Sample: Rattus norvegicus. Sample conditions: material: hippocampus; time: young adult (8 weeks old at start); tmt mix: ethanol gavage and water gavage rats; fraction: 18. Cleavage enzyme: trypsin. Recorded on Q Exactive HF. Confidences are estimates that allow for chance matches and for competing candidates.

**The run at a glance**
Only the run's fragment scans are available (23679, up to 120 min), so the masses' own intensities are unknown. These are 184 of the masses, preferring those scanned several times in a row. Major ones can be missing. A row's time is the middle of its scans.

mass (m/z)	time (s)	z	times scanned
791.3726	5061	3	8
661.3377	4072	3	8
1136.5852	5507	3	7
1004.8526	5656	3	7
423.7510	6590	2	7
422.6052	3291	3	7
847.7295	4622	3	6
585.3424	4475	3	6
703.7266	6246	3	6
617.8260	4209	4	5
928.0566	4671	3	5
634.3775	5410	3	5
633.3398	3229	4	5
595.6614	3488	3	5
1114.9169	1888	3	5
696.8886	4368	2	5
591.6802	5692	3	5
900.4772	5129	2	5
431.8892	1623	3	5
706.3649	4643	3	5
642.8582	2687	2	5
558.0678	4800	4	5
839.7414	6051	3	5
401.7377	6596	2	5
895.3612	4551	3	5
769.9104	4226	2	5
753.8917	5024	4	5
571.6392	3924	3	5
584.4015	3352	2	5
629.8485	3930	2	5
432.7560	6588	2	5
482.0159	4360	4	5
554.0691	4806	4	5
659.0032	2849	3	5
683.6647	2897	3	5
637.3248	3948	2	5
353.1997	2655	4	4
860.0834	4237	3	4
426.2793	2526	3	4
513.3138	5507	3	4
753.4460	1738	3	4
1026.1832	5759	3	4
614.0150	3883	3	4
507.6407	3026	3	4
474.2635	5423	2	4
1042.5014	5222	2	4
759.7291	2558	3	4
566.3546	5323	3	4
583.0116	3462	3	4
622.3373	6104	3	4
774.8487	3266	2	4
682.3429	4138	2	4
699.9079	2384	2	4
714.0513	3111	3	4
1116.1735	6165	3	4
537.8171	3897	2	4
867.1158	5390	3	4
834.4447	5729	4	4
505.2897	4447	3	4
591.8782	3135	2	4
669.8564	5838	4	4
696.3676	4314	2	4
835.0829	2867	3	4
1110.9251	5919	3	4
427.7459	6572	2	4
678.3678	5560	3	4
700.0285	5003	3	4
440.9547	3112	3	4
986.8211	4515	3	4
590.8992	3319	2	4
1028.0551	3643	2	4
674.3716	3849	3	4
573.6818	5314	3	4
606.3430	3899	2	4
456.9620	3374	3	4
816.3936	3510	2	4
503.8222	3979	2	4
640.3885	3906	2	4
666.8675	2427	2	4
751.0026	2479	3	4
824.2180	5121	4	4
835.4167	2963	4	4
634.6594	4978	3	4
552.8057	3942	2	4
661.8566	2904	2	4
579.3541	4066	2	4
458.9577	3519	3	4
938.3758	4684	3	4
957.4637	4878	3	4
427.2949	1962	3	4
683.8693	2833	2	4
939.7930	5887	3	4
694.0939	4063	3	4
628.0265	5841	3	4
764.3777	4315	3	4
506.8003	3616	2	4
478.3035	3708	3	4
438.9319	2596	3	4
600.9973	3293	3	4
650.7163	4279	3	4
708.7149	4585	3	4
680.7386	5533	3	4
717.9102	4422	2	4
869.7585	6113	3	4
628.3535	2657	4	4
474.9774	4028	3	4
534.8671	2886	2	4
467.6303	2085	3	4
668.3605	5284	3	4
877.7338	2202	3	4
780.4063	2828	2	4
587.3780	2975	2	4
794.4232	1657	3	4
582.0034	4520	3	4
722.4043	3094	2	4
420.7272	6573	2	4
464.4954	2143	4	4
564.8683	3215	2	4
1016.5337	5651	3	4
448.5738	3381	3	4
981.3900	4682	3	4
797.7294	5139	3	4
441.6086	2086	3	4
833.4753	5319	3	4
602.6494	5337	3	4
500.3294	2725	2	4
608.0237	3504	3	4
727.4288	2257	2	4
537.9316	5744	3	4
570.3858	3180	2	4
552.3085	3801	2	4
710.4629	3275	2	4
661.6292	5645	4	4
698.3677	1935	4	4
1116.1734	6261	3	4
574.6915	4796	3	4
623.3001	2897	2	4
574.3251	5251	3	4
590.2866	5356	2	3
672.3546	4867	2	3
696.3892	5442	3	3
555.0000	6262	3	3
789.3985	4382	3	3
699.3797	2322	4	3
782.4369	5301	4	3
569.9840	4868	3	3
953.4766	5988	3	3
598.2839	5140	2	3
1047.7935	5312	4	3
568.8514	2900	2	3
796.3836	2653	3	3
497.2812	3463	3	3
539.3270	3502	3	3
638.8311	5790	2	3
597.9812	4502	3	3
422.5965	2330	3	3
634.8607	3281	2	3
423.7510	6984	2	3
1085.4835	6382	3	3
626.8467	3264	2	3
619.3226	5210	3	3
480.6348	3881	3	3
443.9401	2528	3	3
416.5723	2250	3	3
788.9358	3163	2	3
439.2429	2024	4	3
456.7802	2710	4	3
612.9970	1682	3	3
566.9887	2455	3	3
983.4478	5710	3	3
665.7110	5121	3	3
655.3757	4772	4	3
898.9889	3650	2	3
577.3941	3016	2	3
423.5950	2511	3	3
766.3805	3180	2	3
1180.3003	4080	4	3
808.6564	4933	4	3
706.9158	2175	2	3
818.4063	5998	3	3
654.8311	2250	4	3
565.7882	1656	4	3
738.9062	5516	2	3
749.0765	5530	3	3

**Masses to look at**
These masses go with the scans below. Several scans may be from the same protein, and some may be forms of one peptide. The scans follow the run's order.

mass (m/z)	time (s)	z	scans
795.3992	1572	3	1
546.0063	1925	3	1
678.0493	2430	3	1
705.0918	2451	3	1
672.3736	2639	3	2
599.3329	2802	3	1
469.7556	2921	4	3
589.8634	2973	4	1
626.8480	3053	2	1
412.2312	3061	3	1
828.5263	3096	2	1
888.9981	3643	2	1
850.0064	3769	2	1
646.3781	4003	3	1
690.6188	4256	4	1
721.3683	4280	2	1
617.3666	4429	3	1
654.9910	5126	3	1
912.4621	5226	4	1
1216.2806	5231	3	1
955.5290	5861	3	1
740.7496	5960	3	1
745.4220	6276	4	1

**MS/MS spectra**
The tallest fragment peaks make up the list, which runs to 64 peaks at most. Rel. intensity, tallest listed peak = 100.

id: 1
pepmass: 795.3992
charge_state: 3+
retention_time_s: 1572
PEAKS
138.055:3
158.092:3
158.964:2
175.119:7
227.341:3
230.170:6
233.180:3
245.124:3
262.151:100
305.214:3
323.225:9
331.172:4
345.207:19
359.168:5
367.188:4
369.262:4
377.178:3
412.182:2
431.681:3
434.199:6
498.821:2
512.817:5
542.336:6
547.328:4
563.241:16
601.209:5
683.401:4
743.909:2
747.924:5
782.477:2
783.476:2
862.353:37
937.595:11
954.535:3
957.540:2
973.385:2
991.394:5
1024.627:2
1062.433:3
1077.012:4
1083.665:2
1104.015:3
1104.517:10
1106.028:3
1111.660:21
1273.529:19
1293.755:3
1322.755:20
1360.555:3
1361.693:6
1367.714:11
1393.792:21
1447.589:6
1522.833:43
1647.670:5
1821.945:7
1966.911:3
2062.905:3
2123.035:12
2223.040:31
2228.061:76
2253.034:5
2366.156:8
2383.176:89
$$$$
Putative IDs:
- [TMTpro]-K[TMTpro]AESSPNAEPSDEGN[Deamidated]SR - 0.99
From: SPARC-like protein 1 (Sparcl1, P24054)
What each peak is: 158.092 (y1-NH3); 175.119 (y1); 245.124 (y2-NH3); 262.151 (y2); 305.214 (intact tag); 359.168 (y3-H2O); 369.262 (b1^2+); 377.178 (y3); 412.182 (internal-PNAE); 431.681 (y8^2+); 434.199 (y4); 512.817 (b4^2+); 547.328 (b5-H2O^2+); 563.241 (y5); 601.209 (internal-PSDEGN[Deamidated]); 862.353 (y8); 937.595 (b3); 973.385 (y9-H2O); 991.394 (y9); 1024.627 (b4); 1062.433 (y10); 1083.665 (a5); 1111.660 (b5); 1273.529 (y12); 1322.755 (b7); 1360.555 (y13); 1393.792 (b8); 1447.589 (y14); 1522.833 (b9); 1647.670 (y16); 1821.945 (b12); 2123.035 (b15)

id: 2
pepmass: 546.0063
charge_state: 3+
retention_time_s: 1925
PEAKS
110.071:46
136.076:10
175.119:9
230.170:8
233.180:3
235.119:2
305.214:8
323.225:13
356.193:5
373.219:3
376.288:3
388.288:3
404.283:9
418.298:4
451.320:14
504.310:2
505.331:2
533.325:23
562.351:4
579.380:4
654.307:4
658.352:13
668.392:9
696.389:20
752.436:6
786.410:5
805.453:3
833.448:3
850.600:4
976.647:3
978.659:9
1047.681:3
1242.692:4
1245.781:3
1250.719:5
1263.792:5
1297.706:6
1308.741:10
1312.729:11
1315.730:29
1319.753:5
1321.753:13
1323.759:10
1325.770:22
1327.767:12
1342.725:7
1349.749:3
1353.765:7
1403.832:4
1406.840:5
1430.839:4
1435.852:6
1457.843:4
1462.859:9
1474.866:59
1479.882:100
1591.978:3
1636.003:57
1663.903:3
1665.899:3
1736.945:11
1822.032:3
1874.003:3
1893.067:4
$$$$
Putative IDs:
- [TMTpro]-LK[TMTpro]QPSTPTR - 0.90
From: Dual specificity mitogen-activated protein kinase kinase 2 (Map2k2, P36506)
What each peak is: 175.119 (y1); 305.214 (intact tag); 356.193 (y3-NH3); 373.219 (y3); 418.298 (b1); 658.352 (y6); 786.410 (y7); 850.600 (b2); 978.659 (b3); 1245.781 (b6-H2O); 1263.792 (b6); 1636.003 (prec)

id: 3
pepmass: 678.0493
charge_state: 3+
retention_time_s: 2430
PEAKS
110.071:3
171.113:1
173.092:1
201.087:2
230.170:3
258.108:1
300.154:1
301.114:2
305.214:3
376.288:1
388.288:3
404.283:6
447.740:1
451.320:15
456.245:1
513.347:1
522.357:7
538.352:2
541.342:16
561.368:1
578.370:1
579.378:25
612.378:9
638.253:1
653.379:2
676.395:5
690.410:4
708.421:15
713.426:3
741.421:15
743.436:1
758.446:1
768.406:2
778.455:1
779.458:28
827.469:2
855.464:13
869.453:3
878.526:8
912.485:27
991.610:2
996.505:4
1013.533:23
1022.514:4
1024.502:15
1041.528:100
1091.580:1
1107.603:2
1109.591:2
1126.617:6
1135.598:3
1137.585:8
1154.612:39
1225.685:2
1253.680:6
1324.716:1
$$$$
Putative IDs:
- [TMTpro]-VHAENGELVAEGAK[TMTpro] - 0.99
From: Dihydropyrimidinase-related protein 5 (Dpysl5, Q9JHU0)
What each peak is: 110.071 (imm H); 171.113 (internal-VA); 173.092 (internal-AE-CO); 201.087 (internal-AE); 258.108 (internal-AEG); 300.154 (internal-GEL); 301.114 (internal-ENG); 305.214 (intact tag); 376.288 (a1); 404.283 (b1); 447.740 (b6-H2O^2+); 451.320 (y1); 513.347 (a2); 522.357 (y2); 541.342 (b2); 561.368 (y3-H2O); 579.378 (y3); 612.378 (b3); 690.410 (y4-H2O); 708.421 (y4); 713.426 (a4); 741.421 (b4); 779.458 (y5); 827.469 (a5); 855.464 (b5); 878.526 (y6); 912.485 (b6); 991.610 (y7); 1013.533 (a7); 1024.502 (b7-NH3); 1041.528 (b7); 1126.617 (a8); 1137.585 (b8-NH3); 1154.612 (b8); 1225.685 (a9); 1253.680 (b9); 1324.716 (b10)

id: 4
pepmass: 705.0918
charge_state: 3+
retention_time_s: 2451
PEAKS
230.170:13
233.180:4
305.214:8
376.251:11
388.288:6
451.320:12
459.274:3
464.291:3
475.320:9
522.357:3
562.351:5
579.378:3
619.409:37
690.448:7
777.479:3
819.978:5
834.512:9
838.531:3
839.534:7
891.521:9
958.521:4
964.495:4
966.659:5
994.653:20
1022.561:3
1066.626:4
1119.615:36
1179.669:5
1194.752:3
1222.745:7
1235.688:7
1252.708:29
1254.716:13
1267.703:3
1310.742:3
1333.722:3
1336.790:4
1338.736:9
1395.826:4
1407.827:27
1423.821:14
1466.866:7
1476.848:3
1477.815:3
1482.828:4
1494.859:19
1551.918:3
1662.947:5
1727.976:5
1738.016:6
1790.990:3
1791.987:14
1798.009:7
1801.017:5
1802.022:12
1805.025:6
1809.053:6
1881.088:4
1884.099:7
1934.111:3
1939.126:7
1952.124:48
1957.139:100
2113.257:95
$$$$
Putative IDs:
- [TMTpro]-AVSK[TMTpro]PMGGSAPAK[TMTpro] - 0.99
From: Cytoskeleton-associated protein 5 (Ckap5, A0A8I6ALB1)
What each peak is: 305.214 (intact tag); 376.251 (b1); 451.320 (y1); 475.320 (b2); 522.357 (y2); 562.351 (b3); 619.409 (y3); 690.448 (y4); 777.479 (y5); 819.978 (y11^2+); 891.521 (y7); 966.659 (a4); 994.653 (b4); 1022.561 (y8); 1119.615 (y9); 1194.752 (a6); 1222.745 (b6); 1336.790 (b8); 1395.826 (a9); 1423.821 (b9); 1466.866 (a10); 1476.848 (b10-H2O); 1494.859 (b10); 1551.918 (y10); 1662.947 (b12); 1738.016 (y12); 2113.257 (prec)

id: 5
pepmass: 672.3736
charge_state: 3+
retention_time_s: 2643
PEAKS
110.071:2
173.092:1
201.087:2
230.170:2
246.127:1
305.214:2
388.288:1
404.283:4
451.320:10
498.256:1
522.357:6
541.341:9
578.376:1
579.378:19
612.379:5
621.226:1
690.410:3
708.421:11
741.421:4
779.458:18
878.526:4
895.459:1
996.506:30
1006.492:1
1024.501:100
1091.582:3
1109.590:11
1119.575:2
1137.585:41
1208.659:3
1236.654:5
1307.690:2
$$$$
Compared with scan 3, this peptide measures about 17.03 Da lighter. The peaks in common include scan 3's b3, b4, y1, y2, y3, y4, y5 and y6. Shifted by that mass: scan 3's b6 to 895.459, b7 to 1024.501, b8 to 1137.585, b9 to 1236.654, b10 to 1307.690.
Putative IDs:
- [TMTpro]-VHAEN[Ammonia-loss]GELVAEGAK[TMTpro] - 0.70
From: Dihydropyrimidinase-related protein 5 (Dpysl5, Q9JHU0), if the peptide is right
What each peak is: 110.071 (imm H); 173.092 (internal-AE-CO); 201.087 (internal-AE); 305.214 (intact tag); 404.283 (b1); 451.320 (y1); 522.357 (y2); 541.341 (b2); 579.378 (y3); 612.379 (b3); 690.410 (y4-H2O); 708.421 (y4); 741.421 (b4); 779.458 (y5); 878.526 (y6); 895.459 (b6); 996.506 (a7); 1006.492 (b7-H2O); 1024.501 (b7); 1109.590 (a8); 1119.575 (b8-H2O); 1137.585 (b8); 1208.659 (a9); 1236.654 (b9); 1307.690 (b10)

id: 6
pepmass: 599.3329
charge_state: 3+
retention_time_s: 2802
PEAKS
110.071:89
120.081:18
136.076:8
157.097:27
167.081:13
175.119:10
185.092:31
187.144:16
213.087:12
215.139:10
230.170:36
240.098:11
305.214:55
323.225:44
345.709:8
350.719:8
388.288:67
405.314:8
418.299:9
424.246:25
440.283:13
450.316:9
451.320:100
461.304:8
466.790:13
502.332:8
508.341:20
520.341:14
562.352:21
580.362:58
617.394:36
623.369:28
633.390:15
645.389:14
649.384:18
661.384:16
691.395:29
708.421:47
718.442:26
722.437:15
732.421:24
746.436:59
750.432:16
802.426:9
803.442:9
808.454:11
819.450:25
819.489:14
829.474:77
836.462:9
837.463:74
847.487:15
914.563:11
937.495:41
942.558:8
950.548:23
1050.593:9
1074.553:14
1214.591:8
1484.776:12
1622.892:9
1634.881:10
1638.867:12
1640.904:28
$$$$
Putative IDs:
- [TMTpro]-VQEFEHVN[Deamidated]GK[TMTpro] - 0.99
From: Chromodomain-helicase-DNA-binding protein 5 (Chd5, D3ZD32)
What each peak is: 110.071 (imm H); 120.081 (imm F); 305.214 (intact tag); 451.320 (y1); 508.341 (y2); 623.369 (y3); 633.390 (a3); 661.384 (b3); 722.437 (y4); 808.454 (b4); 937.495 (b5); 1074.553 (b6)

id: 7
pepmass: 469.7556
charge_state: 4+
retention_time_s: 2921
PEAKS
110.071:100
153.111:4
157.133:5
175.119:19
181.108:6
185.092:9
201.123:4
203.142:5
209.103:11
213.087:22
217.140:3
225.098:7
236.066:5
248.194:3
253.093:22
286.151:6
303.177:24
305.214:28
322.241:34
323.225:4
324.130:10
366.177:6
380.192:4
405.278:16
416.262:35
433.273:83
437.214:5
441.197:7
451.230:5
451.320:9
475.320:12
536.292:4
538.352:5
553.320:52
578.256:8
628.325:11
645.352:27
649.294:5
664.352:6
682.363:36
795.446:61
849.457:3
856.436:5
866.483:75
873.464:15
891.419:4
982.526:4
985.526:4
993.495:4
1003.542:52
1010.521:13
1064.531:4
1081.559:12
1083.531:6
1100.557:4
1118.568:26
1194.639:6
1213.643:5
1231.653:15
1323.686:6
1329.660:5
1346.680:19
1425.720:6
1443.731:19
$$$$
Putative IDs:
- [TMTpro]-QPDLDHALEHLQR - 0.99
From: Ribosome-releasing factor 2, mitochondrial (Gfm2, Q5BJP6)
What each peak is: 110.071 (imm H); 175.119 (y1); 181.108 (internal-HA-CO); 185.092 (internal-PD-CO); 209.103 (internal-HA); 213.087 (internal-PD); 225.098 (internal-DH-CO); 253.093 (internal-DH); 286.151 (y2-NH3); 303.177 (y2); 305.214 (intact tag); 324.130 (internal-DHA); 366.177 (internal-LDH); 380.192 (internal-LEH); 405.278 (a1); 416.262 (y3); 433.273 (b1); 437.214 (internal-LDHA); 441.197 (internal-PDLD); 451.230 (internal-HALE); 536.292 (y4-NH3); 553.320 (y4); 578.256 (internal-PDLDH); 628.325 (b3-NH3); 645.352 (b3); 649.294 (internal-PDLDHA); 664.352 (y5-H2O); 682.363 (y5); 795.446 (y6); 849.457 (y7-NH3); 856.436 (b5-NH3); 866.483 (y7); 873.464 (b5); 982.526 (a6); 985.526 (y8-H2O); 993.495 (b6-NH3); 1003.542 (y8); 1010.521 (b6); 1064.531 (b7-NH3); 1081.559 (b7); 1100.557 (y9-H2O); 1118.568 (y9); 1194.639 (b8); 1213.643 (y10-H2O); 1231.653 (y10); 1323.686 (b9); 1329.660 (y11-NH3); 1346.680 (y11); 1425.720 (y12-H2O); 1443.731 (y12)

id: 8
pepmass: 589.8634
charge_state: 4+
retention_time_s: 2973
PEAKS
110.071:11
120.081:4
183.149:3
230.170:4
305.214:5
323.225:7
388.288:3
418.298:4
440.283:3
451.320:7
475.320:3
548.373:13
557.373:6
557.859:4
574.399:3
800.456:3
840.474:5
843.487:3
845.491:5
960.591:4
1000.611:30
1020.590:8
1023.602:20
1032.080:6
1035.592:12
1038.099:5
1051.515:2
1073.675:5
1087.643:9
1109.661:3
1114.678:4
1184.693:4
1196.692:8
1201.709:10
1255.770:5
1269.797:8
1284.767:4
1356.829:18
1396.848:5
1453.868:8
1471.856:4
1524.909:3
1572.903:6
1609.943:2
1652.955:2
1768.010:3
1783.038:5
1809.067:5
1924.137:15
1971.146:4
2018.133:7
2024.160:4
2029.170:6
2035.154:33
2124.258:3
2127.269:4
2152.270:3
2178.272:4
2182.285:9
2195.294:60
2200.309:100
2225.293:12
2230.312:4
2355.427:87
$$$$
Putative IDs:
- [TMTpro]-LRPITDSPVIGAQRPK[TMTpro] - 0.99
From: Methionine adenosyltransferase 2 subunit beta (Mat2b, Q5U2R0)
What each peak is: 305.214 (intact tag); 418.298 (b1); 451.320 (y1); 548.373 (y2); 557.373 (b2-NH3); 574.399 (b2); 960.591 (y6); 1000.611 (b6); 1073.675 (y7); 1087.643 (b7); 1184.693 (b8); 1269.797 (y9); 1356.829 (y10); 1396.848 (b10); 1453.868 (b11); 1471.856 (y11); 1524.909 (b12); 1572.903 (y12); 1652.955 (b13); 1783.038 (y14); 1809.067 (b14)

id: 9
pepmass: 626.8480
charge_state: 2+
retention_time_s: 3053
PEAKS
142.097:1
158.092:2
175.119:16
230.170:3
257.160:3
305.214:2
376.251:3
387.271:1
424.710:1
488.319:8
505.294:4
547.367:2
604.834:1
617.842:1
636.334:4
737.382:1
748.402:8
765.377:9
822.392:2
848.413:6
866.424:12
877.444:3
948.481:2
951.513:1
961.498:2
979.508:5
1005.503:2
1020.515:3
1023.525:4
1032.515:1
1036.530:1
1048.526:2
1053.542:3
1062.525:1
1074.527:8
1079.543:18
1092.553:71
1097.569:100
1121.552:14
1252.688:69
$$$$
Putative IDs:
- [TMTpro]-AEMETLVR - 0.99
From: Dihydropyrimidinase-related protein 5 (Dpysl5, Q9JHU0)
What each peak is: 158.092 (y1-NH3); 175.119 (y1); 257.160 (y2-NH3); 305.214 (intact tag); 376.251 (b1); 387.271 (y3); 488.319 (y4); 505.294 (b2); 617.842 (prec-H2O^2+); 636.334 (b3); 737.382 (a4); 748.402 (y6); 765.377 (b4); 848.413 (b5-H2O); 866.424 (b5); 877.444 (y7); 951.513 (a6); 961.498 (b6-H2O); 979.508 (b6); 1252.688 (prec)

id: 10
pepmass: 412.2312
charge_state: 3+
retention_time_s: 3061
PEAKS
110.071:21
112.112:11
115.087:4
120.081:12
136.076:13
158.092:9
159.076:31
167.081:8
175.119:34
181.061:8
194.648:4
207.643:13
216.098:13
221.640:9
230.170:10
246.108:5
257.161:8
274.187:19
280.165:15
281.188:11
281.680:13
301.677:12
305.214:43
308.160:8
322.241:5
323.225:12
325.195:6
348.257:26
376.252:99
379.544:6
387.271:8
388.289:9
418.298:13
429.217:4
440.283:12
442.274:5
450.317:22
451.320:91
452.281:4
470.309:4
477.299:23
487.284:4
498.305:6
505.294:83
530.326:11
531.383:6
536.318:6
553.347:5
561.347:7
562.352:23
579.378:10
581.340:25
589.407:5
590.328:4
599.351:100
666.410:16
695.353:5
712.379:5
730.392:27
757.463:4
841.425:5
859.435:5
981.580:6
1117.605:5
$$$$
Against scan 9, the neutral mass is about 18.01 Da lighter. The peaks in common include that scan's b1, b2, y1 and y3. Shifted by that mass: that scan's y4 to 470.309, y6 to 730.392, y7 to 859.435.
Putative IDs:
- [TMTpro]-AEMET[Dehydrated]LVR - 0.70
- [TMTpro]-AEME[Dehydrated]TLVR - 0.20
The peaks do not settle the modification site.
From: Dihydropyrimidinase-related protein 5 (Dpysl5, Q9JHU0)
What each peak is (best match): 158.092 (y1-NH3); 175.119 (y1); 257.161 (y2-NH3); 274.187 (y2); 305.214 (intact tag); 348.257 (a1); 376.252 (b1); 387.271 (y3); 470.309 (y4); 477.299 (a2); 487.284 (b2-H2O); 505.294 (b2); 581.340 (y5-H2O); 599.351 (y5); 712.379 (y6-H2O); 730.392 (y6); 841.425 (y7-H2O); 859.435 (y7)

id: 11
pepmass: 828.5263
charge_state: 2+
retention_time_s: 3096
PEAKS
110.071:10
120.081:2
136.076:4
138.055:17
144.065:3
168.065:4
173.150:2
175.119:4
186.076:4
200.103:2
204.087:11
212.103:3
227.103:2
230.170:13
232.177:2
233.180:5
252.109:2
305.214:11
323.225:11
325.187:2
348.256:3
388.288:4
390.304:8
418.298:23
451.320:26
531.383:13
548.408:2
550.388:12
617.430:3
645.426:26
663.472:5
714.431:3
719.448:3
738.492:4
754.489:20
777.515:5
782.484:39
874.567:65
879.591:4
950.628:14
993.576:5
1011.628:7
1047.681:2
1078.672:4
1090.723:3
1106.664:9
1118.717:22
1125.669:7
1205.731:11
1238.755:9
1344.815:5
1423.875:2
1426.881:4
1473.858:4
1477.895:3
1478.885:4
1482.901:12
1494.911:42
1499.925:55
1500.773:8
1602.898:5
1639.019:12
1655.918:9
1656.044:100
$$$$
Putative IDs:
- [TMTpro]-ILNHPNIVK[TMTpro] - 0.99
From: Serine/threonine-protein kinase MARK1 (Mark1, O08678) (or a close relative)
What each peak is: 110.071 (imm H); 305.214 (intact tag); 325.187 (internal-PNI); 390.304 (a1); 418.298 (b1); 451.320 (y1); 531.383 (b2); 550.388 (y2); 617.430 (a3); 645.426 (b3); 663.472 (y3); 754.489 (a4); 777.515 (y4); 782.484 (b4); 874.567 (y5); 993.576 (b6); 1011.628 (y6); 1078.672 (a7); 1106.664 (b7); 1125.669 (y7); 1205.731 (b8); 1238.755 (y8); 1656.044 (prec)

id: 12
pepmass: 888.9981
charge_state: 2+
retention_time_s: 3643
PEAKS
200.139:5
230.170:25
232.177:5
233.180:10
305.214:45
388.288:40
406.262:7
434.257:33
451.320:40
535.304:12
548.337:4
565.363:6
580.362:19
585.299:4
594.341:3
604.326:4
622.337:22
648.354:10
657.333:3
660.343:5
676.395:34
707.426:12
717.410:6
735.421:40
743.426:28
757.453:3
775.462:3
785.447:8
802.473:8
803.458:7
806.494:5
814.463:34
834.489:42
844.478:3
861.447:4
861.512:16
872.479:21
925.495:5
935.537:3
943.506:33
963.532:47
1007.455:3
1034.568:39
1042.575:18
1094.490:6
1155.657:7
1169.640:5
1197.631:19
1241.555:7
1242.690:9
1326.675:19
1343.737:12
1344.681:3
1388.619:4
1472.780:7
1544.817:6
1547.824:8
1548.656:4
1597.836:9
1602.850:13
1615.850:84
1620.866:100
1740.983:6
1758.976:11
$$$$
Putative IDs:
- [TMTpro]-ETSLVEAYEK[TMTpro] - 0.99
From: Dihydropyrimidinase-related protein 5 (Dpysl5, Q9JHU0)
What each peak is: 305.214 (intact tag); 406.262 (a1); 434.257 (b1); 451.320 (y1); 535.304 (b2); 580.362 (y2); 594.341 (a3); 604.326 (b3-H2O); 622.337 (b3); 707.426 (a4); 717.410 (b4-H2O); 735.421 (b4); 743.426 (y3); 806.494 (a5); 814.463 (y4); 834.489 (b5); 925.495 (y5-H2O); 935.537 (a6); 943.506 (y5); 963.532 (b6); 1034.568 (b7); 1042.575 (y6); 1155.657 (y7); 1169.640 (a8); 1197.631 (b8); 1242.690 (y8); 1326.675 (b9); 1343.737 (y9)

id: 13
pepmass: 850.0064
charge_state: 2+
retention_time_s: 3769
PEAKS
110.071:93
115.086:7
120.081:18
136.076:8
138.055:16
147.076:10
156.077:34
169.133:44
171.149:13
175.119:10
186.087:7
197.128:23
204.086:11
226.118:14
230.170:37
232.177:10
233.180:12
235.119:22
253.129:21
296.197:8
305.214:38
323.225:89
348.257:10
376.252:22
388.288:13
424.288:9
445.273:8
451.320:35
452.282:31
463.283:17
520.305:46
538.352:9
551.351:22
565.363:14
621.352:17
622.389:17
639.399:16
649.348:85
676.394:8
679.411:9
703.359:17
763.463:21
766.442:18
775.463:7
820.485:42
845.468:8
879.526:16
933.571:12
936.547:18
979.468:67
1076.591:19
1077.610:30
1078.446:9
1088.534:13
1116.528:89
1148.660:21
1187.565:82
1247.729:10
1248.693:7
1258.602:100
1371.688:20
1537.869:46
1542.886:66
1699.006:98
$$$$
Putative IDs:
- [TMTpro]-FVAGSLGPTNK[TMTpro] - 0.99
From: Methionine synthase (Mtr, Q9Z2Q4)
What each peak is: 120.081 (imm F); 305.214 (intact tag); 424.288 (a1); 451.320 (y1); 452.282 (b1); 551.351 (b2); 565.363 (y2); 622.389 (b3); 679.411 (b4); 763.463 (y4); 766.442 (b5); 820.485 (y5); 879.526 (b6); 933.571 (y6); 936.547 (b7); 1148.660 (y9); 1247.729 (y10); 1248.693 (b10); 1699.006 (prec)

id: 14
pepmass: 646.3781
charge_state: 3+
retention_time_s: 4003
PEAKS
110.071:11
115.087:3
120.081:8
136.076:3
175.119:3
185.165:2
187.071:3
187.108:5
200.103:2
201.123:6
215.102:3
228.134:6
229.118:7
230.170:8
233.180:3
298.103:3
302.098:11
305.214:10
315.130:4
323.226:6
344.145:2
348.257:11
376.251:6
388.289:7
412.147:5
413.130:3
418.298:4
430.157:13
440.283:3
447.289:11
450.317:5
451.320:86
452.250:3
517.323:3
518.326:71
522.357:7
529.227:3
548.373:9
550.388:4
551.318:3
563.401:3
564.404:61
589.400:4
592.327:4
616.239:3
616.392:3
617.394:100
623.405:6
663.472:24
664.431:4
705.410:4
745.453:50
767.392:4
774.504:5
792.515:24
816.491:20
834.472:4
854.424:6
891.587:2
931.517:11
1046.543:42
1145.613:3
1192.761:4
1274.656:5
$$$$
Putative IDs:
- [TMTpro]-AAAVQADDVEVLK[TMTpro] - 0.99
From: Integrator complex subunit 1 (Ints1, F1M8D7)
What each peak is: 187.071 (internal-AD); 187.108 (internal-DV-CO); 200.103 (internal-QA); 201.123 (internal-VE-CO); 215.102 (internal-DV); 228.134 (internal-VQ); 229.118 (internal-VE); 302.098 (internal-ADD); 305.214 (intact tag); 315.130 (internal-QAD); 344.145 (internal-DVE); 348.257 (a1); 376.251 (b1); 430.157 (internal-QADD); 447.289 (b2); 451.320 (y1); 518.326 (b3); 564.404 (y2); 589.400 (a4); 617.394 (b4); 663.472 (y3); 745.453 (b5); 774.504 (y4-H2O); 792.515 (y4); 816.491 (b6); 891.587 (y5); 931.517 (b7); 1046.543 (b8); 1145.613 (b9); 1274.656 (b10)

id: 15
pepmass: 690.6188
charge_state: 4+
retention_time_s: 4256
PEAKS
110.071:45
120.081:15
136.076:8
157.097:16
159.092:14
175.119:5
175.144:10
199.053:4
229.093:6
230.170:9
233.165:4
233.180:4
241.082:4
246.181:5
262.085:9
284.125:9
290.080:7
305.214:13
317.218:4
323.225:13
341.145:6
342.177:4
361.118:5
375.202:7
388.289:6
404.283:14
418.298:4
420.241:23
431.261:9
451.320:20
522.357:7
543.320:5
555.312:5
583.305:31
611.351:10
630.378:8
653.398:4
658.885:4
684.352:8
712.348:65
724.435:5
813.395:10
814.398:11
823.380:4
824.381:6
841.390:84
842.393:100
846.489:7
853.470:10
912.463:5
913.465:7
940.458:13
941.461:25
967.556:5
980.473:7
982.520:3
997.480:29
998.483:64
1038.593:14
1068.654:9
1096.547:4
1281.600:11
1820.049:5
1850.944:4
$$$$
Putative IDs:
- [TMTpro]-LLAEDPVLDHAEENNAAMAK[TMTpro] - 0.90
From: Uracil phosphoribosyltransferase homolog (Uprt, A0A8I6G3Q5)
What each peak is: 110.071 (imm H); 305.214 (intact tag); 418.298 (b1); 451.320 (y1); 522.357 (y2); 653.398 (y3); 724.435 (y4); 846.489 (b5); 1850.944 (b14)

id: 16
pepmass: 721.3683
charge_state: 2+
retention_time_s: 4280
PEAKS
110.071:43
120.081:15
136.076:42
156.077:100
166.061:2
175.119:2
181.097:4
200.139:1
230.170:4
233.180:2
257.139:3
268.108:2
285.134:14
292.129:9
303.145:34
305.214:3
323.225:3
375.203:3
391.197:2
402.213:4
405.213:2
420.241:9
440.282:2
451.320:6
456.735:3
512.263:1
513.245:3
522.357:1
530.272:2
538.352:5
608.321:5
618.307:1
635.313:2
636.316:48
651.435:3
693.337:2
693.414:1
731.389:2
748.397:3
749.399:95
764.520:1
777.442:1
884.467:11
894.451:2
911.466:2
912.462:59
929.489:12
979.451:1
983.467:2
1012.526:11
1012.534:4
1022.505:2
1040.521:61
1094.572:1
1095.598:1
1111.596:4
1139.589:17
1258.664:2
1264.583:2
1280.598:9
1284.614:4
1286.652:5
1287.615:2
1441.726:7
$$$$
Putative IDs:
- [TMTpro]-DSELYQVFH - 0.99
From: Dihydropyrimidinase-related protein 5 (Dpysl5, Q9JHU0)
What each peak is: 110.071 (imm H); 120.081 (imm F); 136.076 (imm Y); 156.077 (y1); 285.134 (y2-H2O); 292.129 (internal-YQ); 303.145 (y2); 305.214 (intact tag); 375.203 (internal-QVF); 391.197 (internal-YQV); 402.213 (y3); 405.213 (internal-LYQ); 420.241 (b1); 512.263 (y4-H2O); 513.245 (y4-NH3); 530.272 (y4); 608.321 (a3); 618.307 (b3-H2O); 636.316 (b3); 693.337 (y5); 731.389 (b4-H2O); 749.399 (b4); 884.467 (a5); 894.451 (b5-H2O); 912.462 (b5); 1012.526 (a6); 1040.521 (b6); 1111.596 (a7); 1139.589 (b7); 1258.664 (a8); 1286.652 (b8); 1441.726 (prec)

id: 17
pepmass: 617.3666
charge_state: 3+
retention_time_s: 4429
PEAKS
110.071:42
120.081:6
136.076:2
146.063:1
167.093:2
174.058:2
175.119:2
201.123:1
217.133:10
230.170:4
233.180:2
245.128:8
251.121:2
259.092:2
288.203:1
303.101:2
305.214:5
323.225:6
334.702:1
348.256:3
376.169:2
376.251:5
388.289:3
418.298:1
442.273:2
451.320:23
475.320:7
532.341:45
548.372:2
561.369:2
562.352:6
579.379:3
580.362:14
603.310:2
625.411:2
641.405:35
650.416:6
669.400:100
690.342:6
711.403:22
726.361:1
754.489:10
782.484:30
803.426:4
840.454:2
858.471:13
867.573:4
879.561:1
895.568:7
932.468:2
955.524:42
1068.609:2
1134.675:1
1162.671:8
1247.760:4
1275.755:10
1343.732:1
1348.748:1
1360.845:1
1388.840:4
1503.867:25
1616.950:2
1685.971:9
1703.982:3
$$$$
Putative IDs:
- [TMTpro]-AVGHLIPFMEK[TMTpro] - 0.99
From: Methionine synthase (Mtr, Q9Z2Q4)
What each peak is: 110.071 (imm H); 120.081 (imm F); 217.133 (internal-PF-CO); 245.128 (internal-PF); 305.214 (intact tag); 348.256 (a1); 376.169 (internal-PFM); 376.251 (b1); 451.320 (y1); 475.320 (b2); 532.341 (b3); 562.352 (y2-H2O); 580.362 (y2); 641.405 (a4); 669.400 (b4); 711.403 (y3); 754.489 (a5); 782.484 (b5); 840.454 (y4-H2O); 858.471 (y4); 867.573 (a6); 895.568 (b6); 955.524 (y5); 1068.609 (y6)

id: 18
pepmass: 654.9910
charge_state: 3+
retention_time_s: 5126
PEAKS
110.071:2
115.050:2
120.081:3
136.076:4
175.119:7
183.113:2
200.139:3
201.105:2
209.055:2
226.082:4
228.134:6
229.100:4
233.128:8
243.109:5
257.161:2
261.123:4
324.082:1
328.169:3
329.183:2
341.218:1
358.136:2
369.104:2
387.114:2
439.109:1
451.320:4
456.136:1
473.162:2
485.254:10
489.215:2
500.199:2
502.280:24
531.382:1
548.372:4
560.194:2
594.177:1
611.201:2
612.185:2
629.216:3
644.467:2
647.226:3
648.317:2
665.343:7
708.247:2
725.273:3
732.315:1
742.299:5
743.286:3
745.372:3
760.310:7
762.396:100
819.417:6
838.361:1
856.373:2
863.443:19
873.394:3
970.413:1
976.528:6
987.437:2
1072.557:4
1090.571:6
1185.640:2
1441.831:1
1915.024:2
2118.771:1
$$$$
Putative IDs:
- NQDDSSLLNLTPYPMVR - 0.99
From: Regulator of G-protein signaling 7-binding protein (Rgs7bp, Q5FVH8)
What each peak is: 136.076 (imm Y); 175.119 (y1); 200.139 (internal-LN-CO); 201.105 (internal-PM-CO); 226.082 (b2-NH3); 228.134 (internal-LN); 229.100 (internal-PM); 233.128 (internal-PY-CO); 243.109 (b2); 257.161 (y2-NH3); 261.123 (internal-PY); 328.169 (internal-PMV); 329.183 (internal-NLT); 341.218 (internal-LLN); 358.136 (b3); 456.136 (b4-NH3); 473.162 (b4); 485.254 (y4-NH3); 489.215 (internal-PYPM); 502.280 (y4); 560.194 (b5); 629.216 (b6-H2O); 647.226 (b6); 648.317 (y5-NH3); 665.343 (y5); 732.315 (a7); 742.299 (b7-H2O); 743.286 (b7-NH3); 745.372 (y6-NH3); 760.310 (b7); 762.396 (y6); 856.373 (b8-NH3); 863.443 (y7); 873.394 (b8); 970.413 (b9-NH3); 976.528 (y8); 987.437 (b9); 1072.557 (y9-H2O); 1090.571 (y9); 1185.640 (y10-H2O)

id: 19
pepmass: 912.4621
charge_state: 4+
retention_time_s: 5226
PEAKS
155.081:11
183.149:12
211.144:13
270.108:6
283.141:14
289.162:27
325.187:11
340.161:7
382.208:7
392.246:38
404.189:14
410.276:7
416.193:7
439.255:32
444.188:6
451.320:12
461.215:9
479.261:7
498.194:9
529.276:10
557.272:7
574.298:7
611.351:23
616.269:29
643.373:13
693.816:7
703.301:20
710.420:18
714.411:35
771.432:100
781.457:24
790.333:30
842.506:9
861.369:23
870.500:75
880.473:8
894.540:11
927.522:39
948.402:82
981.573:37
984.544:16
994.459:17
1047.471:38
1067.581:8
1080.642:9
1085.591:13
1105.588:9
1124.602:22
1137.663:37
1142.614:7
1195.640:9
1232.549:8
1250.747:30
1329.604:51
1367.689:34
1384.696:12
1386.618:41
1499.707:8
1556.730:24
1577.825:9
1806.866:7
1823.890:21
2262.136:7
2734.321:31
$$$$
Putative IDs:
- [TMTpro]-SPPGAGVGGTGAGDPLLDPGLGLGPGQVSASSPDDGGR - 0.99
From: Protein phosphatase 1, regulatory subunit 3F (Ppp1r3f, A0A8I6AHW4)
What each peak is: 155.081 (internal-PG); 183.149 (internal-PL-CO); 211.144 (internal-PL); 270.108 (internal-GDP); 283.141 (internal-PGQ); 289.162 (y3); 325.187 (internal-PGLG); 340.161 (internal-GPGQ); 382.208 (internal-PGQV); 392.246 (b1); 404.189 (y4); 439.255 (internal-DPLL); 479.261 (internal-PPGAGV); 616.269 (y6); 643.373 (b4); 693.816 (y15^2+); 703.301 (y7); 714.411 (b5); 771.432 (b6); 790.333 (y8); 842.506 (a7); 861.369 (y9); 870.500 (b7); 927.522 (b8); 948.402 (y10); 984.544 (b9); 1047.471 (y11); 1067.581 (b10-H2O); 1085.591 (b10); 1124.602 (b11-H2O); 1142.614 (b11); 1195.640 (b12-H2O); 1232.549 (y13); 1329.604 (y14); 1367.689 (b14-H2O); 1386.618 (y15); 1499.707 (y16); 1556.730 (y17); 1577.825 (b16-H2O); 1806.866 (y20-NH3); 1823.890 (y20); 2262.136 (y24)

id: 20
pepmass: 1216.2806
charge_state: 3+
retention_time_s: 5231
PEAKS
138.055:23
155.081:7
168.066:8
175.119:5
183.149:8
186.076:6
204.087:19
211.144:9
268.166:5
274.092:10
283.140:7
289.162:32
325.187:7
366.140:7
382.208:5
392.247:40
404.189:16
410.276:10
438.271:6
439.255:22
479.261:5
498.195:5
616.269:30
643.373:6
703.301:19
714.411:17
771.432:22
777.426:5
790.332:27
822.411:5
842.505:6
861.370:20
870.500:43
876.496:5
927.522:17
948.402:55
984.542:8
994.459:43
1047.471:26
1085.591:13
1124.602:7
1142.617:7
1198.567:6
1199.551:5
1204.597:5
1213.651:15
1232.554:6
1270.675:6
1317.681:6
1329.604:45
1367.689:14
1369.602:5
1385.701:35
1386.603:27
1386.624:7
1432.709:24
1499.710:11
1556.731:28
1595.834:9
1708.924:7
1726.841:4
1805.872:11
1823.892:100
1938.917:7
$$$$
The same neutral mass as scan 19, at another charge and at about the same time. The peaks in common include that scan's y10, y11, y13, y14, y15, y16, y17 and y20.
Putative IDs:
- [TMTpro]-SPPGAGVGGTGAGDPLLDPGLGLGPGQVSASSPDDGGR - 0.99
From: Protein phosphatase 1, regulatory subunit 3F (Ppp1r3f, A0A8I6AHW4)
What each peak is: 155.081 (internal-PG); 175.119 (y1); 183.149 (internal-PL-CO); 211.144 (internal-PL); 268.166 (internal-PGL); 283.140 (internal-PGQ); 289.162 (y3); 325.187 (internal-PGLG); 382.208 (internal-PGQV); 392.247 (b1); 404.189 (y4); 438.271 (internal-PGLGL); 439.255 (internal-DPLL); 479.261 (internal-PPGAGV); 616.269 (y6); 643.373 (b4); 703.301 (y7); 714.411 (b5); 771.432 (b6); 790.332 (y8); 842.505 (a7); 861.370 (y9); 870.500 (b7); 927.522 (b8); 948.402 (y10); 984.542 (b9); 1047.471 (y11); 1085.591 (b10); 1124.602 (b11-H2O); 1142.617 (b11); 1213.651 (b12); 1232.554 (y13); 1270.675 (b13); 1329.604 (y14); 1367.689 (b14-H2O); 1369.602 (y15-NH3); 1385.701 (b14); 1386.624 (y15); 1499.710 (y16); 1556.731 (y17); 1595.834 (b16); 1708.924 (b17); 1726.841 (y19); 1805.872 (y20-H2O); 1823.892 (y20); 1938.917 (y21)

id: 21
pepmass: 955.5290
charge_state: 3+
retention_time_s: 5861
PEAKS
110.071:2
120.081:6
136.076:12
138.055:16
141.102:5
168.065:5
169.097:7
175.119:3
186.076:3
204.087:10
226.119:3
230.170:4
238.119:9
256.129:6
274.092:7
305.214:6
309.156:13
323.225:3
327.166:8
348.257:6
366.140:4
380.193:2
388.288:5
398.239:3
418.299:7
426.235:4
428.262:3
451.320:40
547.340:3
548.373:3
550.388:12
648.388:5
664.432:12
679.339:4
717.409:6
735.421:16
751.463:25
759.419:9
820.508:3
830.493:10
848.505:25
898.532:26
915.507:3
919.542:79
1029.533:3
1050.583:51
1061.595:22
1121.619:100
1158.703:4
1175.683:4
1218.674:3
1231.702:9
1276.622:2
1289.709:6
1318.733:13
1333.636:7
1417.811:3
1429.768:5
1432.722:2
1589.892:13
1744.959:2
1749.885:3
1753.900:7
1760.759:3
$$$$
Putative IDs:
- [TMTpro]-LTESLAMAPASAVSGLYFSNVK[TMTpro] - 0.99
From: Methionine synthase (Mtr, Q9Z2Q4)
What each peak is: 120.081 (imm F); 136.076 (imm Y); 141.102 (internal-AP-CO); 169.097 (internal-AP); 238.119 (internal-PAS-H2O); 256.129 (internal-PAS); 305.214 (intact tag); 327.166 (internal-APAS); 418.299 (b1); 426.235 (internal-PASAV); 451.320 (y1); 550.388 (y2); 648.388 (b3); 664.432 (y3); 717.409 (b4-H2O); 735.421 (b4); 751.463 (y4); 820.508 (a5); 830.493 (b5-H2O); 848.505 (b5); 898.532 (y5); 919.542 (b6); 1050.583 (b7); 1061.595 (y6); 1121.619 (b8); 1218.674 (b9); 1231.702 (y8); 1289.709 (b10); 1318.733 (y9); 1417.811 (y10); 1429.768 (b12-H2O)

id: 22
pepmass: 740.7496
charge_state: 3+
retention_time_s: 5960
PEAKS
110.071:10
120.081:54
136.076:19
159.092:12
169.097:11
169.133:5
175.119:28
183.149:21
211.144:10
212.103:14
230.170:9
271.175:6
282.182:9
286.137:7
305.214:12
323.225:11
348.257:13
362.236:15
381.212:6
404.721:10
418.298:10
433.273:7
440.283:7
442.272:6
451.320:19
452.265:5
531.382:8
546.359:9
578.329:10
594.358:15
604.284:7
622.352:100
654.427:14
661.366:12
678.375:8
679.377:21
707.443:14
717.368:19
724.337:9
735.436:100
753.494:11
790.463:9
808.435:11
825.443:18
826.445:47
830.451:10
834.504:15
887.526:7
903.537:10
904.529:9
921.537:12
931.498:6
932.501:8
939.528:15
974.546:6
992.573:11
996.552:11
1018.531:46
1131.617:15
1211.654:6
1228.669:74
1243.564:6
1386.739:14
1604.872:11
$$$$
Putative IDs:
- [TMTpro]-GPYLVSAPLSTIINWER - 0.99
From: Chromodomain-helicase-DNA-binding protein 5 (Chd5, D3ZD32)
What each peak is: 136.076 (imm Y); 159.092 (imm W); 169.097 (internal-AP); 175.119 (y1); 183.149 (internal-PL-CO); 211.144 (internal-PL); 282.182 (internal-APL); 305.214 (intact tag); 362.236 (b1); 594.358 (a3); 604.284 (y4); 622.352 (b3); 707.443 (a4); 717.368 (y5); 735.436 (b4); 830.451 (y6); 834.504 (b5); 921.537 (b6); 931.498 (y7); 992.573 (b7); 1018.531 (y8); 1131.617 (y9); 1228.669 (y10); 1386.739 (y12)

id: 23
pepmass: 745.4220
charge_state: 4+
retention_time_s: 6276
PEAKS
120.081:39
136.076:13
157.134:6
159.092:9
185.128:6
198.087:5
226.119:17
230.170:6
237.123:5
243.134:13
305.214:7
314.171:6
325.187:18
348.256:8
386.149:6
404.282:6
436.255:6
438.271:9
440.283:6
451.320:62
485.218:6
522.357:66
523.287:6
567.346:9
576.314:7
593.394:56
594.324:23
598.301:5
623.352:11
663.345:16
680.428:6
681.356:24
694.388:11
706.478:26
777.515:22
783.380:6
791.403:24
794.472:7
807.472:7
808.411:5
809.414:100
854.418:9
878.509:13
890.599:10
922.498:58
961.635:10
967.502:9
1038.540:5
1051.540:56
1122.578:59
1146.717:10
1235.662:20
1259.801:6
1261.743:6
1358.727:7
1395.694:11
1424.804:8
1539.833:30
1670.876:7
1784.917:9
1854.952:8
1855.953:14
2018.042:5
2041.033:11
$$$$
Putative IDs:
- [TMTpro]-MSASQLEALC[Carbamidomethyl]PQVINAALALAAK[TMTpro] - 0.99
From: Catenin alpha-1 (Ctnna1, Q5U302)
What each peak is: 157.134 (internal-AL-CO); 185.128 (internal-AL); 226.119 (internal-PQ); 243.134 (internal-LE); 305.214 (intact tag); 314.171 (internal-LEA); 325.187 (internal-PQV); 386.149 (internal-C[Carbamidomethyl]PQ); 436.255 (b1); 438.271 (internal-PQVI); 451.320 (y1); 485.218 (internal-C[Carbamidomethyl]PQV); 522.357 (y2); 523.287 (b2); 576.314 (b3-H2O); 593.394 (y3); 594.324 (b3); 623.352 (internal-PQVINA); 663.345 (b4-H2O); 681.356 (b4); 706.478 (y4); 777.515 (y5); 791.403 (b5-H2O); 809.414 (b5); 890.599 (y6); 922.498 (b6); 961.635 (y7); 1051.540 (b7); 1122.578 (b8); 1146.717 (y9); 1235.662 (b9); 1259.801 (y10); 1395.694 (b10); 2018.042 (b16)

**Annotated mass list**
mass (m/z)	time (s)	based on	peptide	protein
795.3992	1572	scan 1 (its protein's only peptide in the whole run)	[TMTpro]-K[TMTpro]AESSPNAEPSDEGN[Deamidated]SR	Sparcl1 (rests on one peptide)
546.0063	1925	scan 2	[TMTpro]-LK[TMTpro]QPSTPTR	Map2k2
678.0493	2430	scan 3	[TMTpro]-VHAENGELVAEGAK[TMTpro]	Dpysl5
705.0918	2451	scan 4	[TMTpro]-AVSK[TMTpro]PMGGSAPAK[TMTpro]	Ckap5
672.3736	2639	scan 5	[TMTpro]-VHAEN[Ammonia-loss]GELVAEGAK[TMTpro] (uncertain)	Dpysl5, if the peptide is right
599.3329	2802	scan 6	[TMTpro]-VQEFEHVN[Deamidated]GK[TMTpro]	Chd5
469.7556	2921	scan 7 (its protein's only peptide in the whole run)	[TMTpro]-QPDLDHALEHLQR	Gfm2 (rests on one peptide)
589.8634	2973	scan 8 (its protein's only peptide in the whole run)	[TMTpro]-LRPITDSPVIGAQRPK[TMTpro]	Mat2b (rests on one peptide)
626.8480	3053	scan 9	[TMTpro]-AEMETLVR	Dpysl5
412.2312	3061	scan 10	[TMTpro]-AEMET[Dehydrated]LVR (site uncertain)	Dpysl5
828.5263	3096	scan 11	[TMTpro]-ILNHPNIVK[TMTpro]	Mark1 (or a close relative)
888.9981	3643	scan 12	[TMTpro]-ETSLVEAYEK[TMTpro]	Dpysl5
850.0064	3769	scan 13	[TMTpro]-FVAGSLGPTNK[TMTpro]	Mtr
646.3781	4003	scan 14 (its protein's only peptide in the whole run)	[TMTpro]-AAAVQADDVEVLK[TMTpro]	Ints1 (rests on one peptide)
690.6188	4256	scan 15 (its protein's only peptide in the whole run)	[TMTpro]-LLAEDPVLDHAEENNAAMAK[TMTpro]	Uprt (rests on one peptide)
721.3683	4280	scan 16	[TMTpro]-DSELYQVFH	Dpysl5
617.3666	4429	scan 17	[TMTpro]-AVGHLIPFMEK[TMTpro]	Mtr
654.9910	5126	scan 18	NQDDSSLLNLTPYPMVR	Rgs7bp
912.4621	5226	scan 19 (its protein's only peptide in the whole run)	[TMTpro]-SPPGAGVGGTGAGDPLLDPGLGLGPGQVSASSPDDGGR	Ppp1r3f (rests on one peptide)
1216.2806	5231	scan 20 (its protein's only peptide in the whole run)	[TMTpro]-SPPGAGVGGTGAGDPLLDPGLGLGPGQVSASSPDDGGR	Ppp1r3f (rests on one peptide)
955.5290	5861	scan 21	[TMTpro]-LTESLAMAPASAVSGLYFSNVK[TMTpro]	Mtr
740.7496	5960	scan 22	[TMTpro]-GPYLVSAPLSTIINWER	Chd5
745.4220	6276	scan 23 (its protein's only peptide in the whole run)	[TMTpro]-MSASQLEALC[Carbamidomethyl]PQVINAALALAAK[TMTpro]	Ctnna1 (rests on one peptide)

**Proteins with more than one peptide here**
- Scans 3, 9, 10, 12 and 16: 4 peptides of Dihydropyrimidinase-related protein 5 (Dpysl5, Q9JHU0). These scans cover residues 106-115, 143-150, 171-179 and 190-203 of its 564 residues. Scan 5 may belong here too.
- Scans 6 and 22: 2 peptides of Chromodomain-helicase-DNA-binding protein 5 (Chd5, D3ZD32). These scans cover residues 748-764 and 1512-1521 of its 1948 residues.
- Scans 13, 17 and 21: 3 peptides of Methionine synthase (Mtr, Q9Z2Q4). These scans cover residues 128-138, 731-741 and 1191-1212 of its 1253 residues.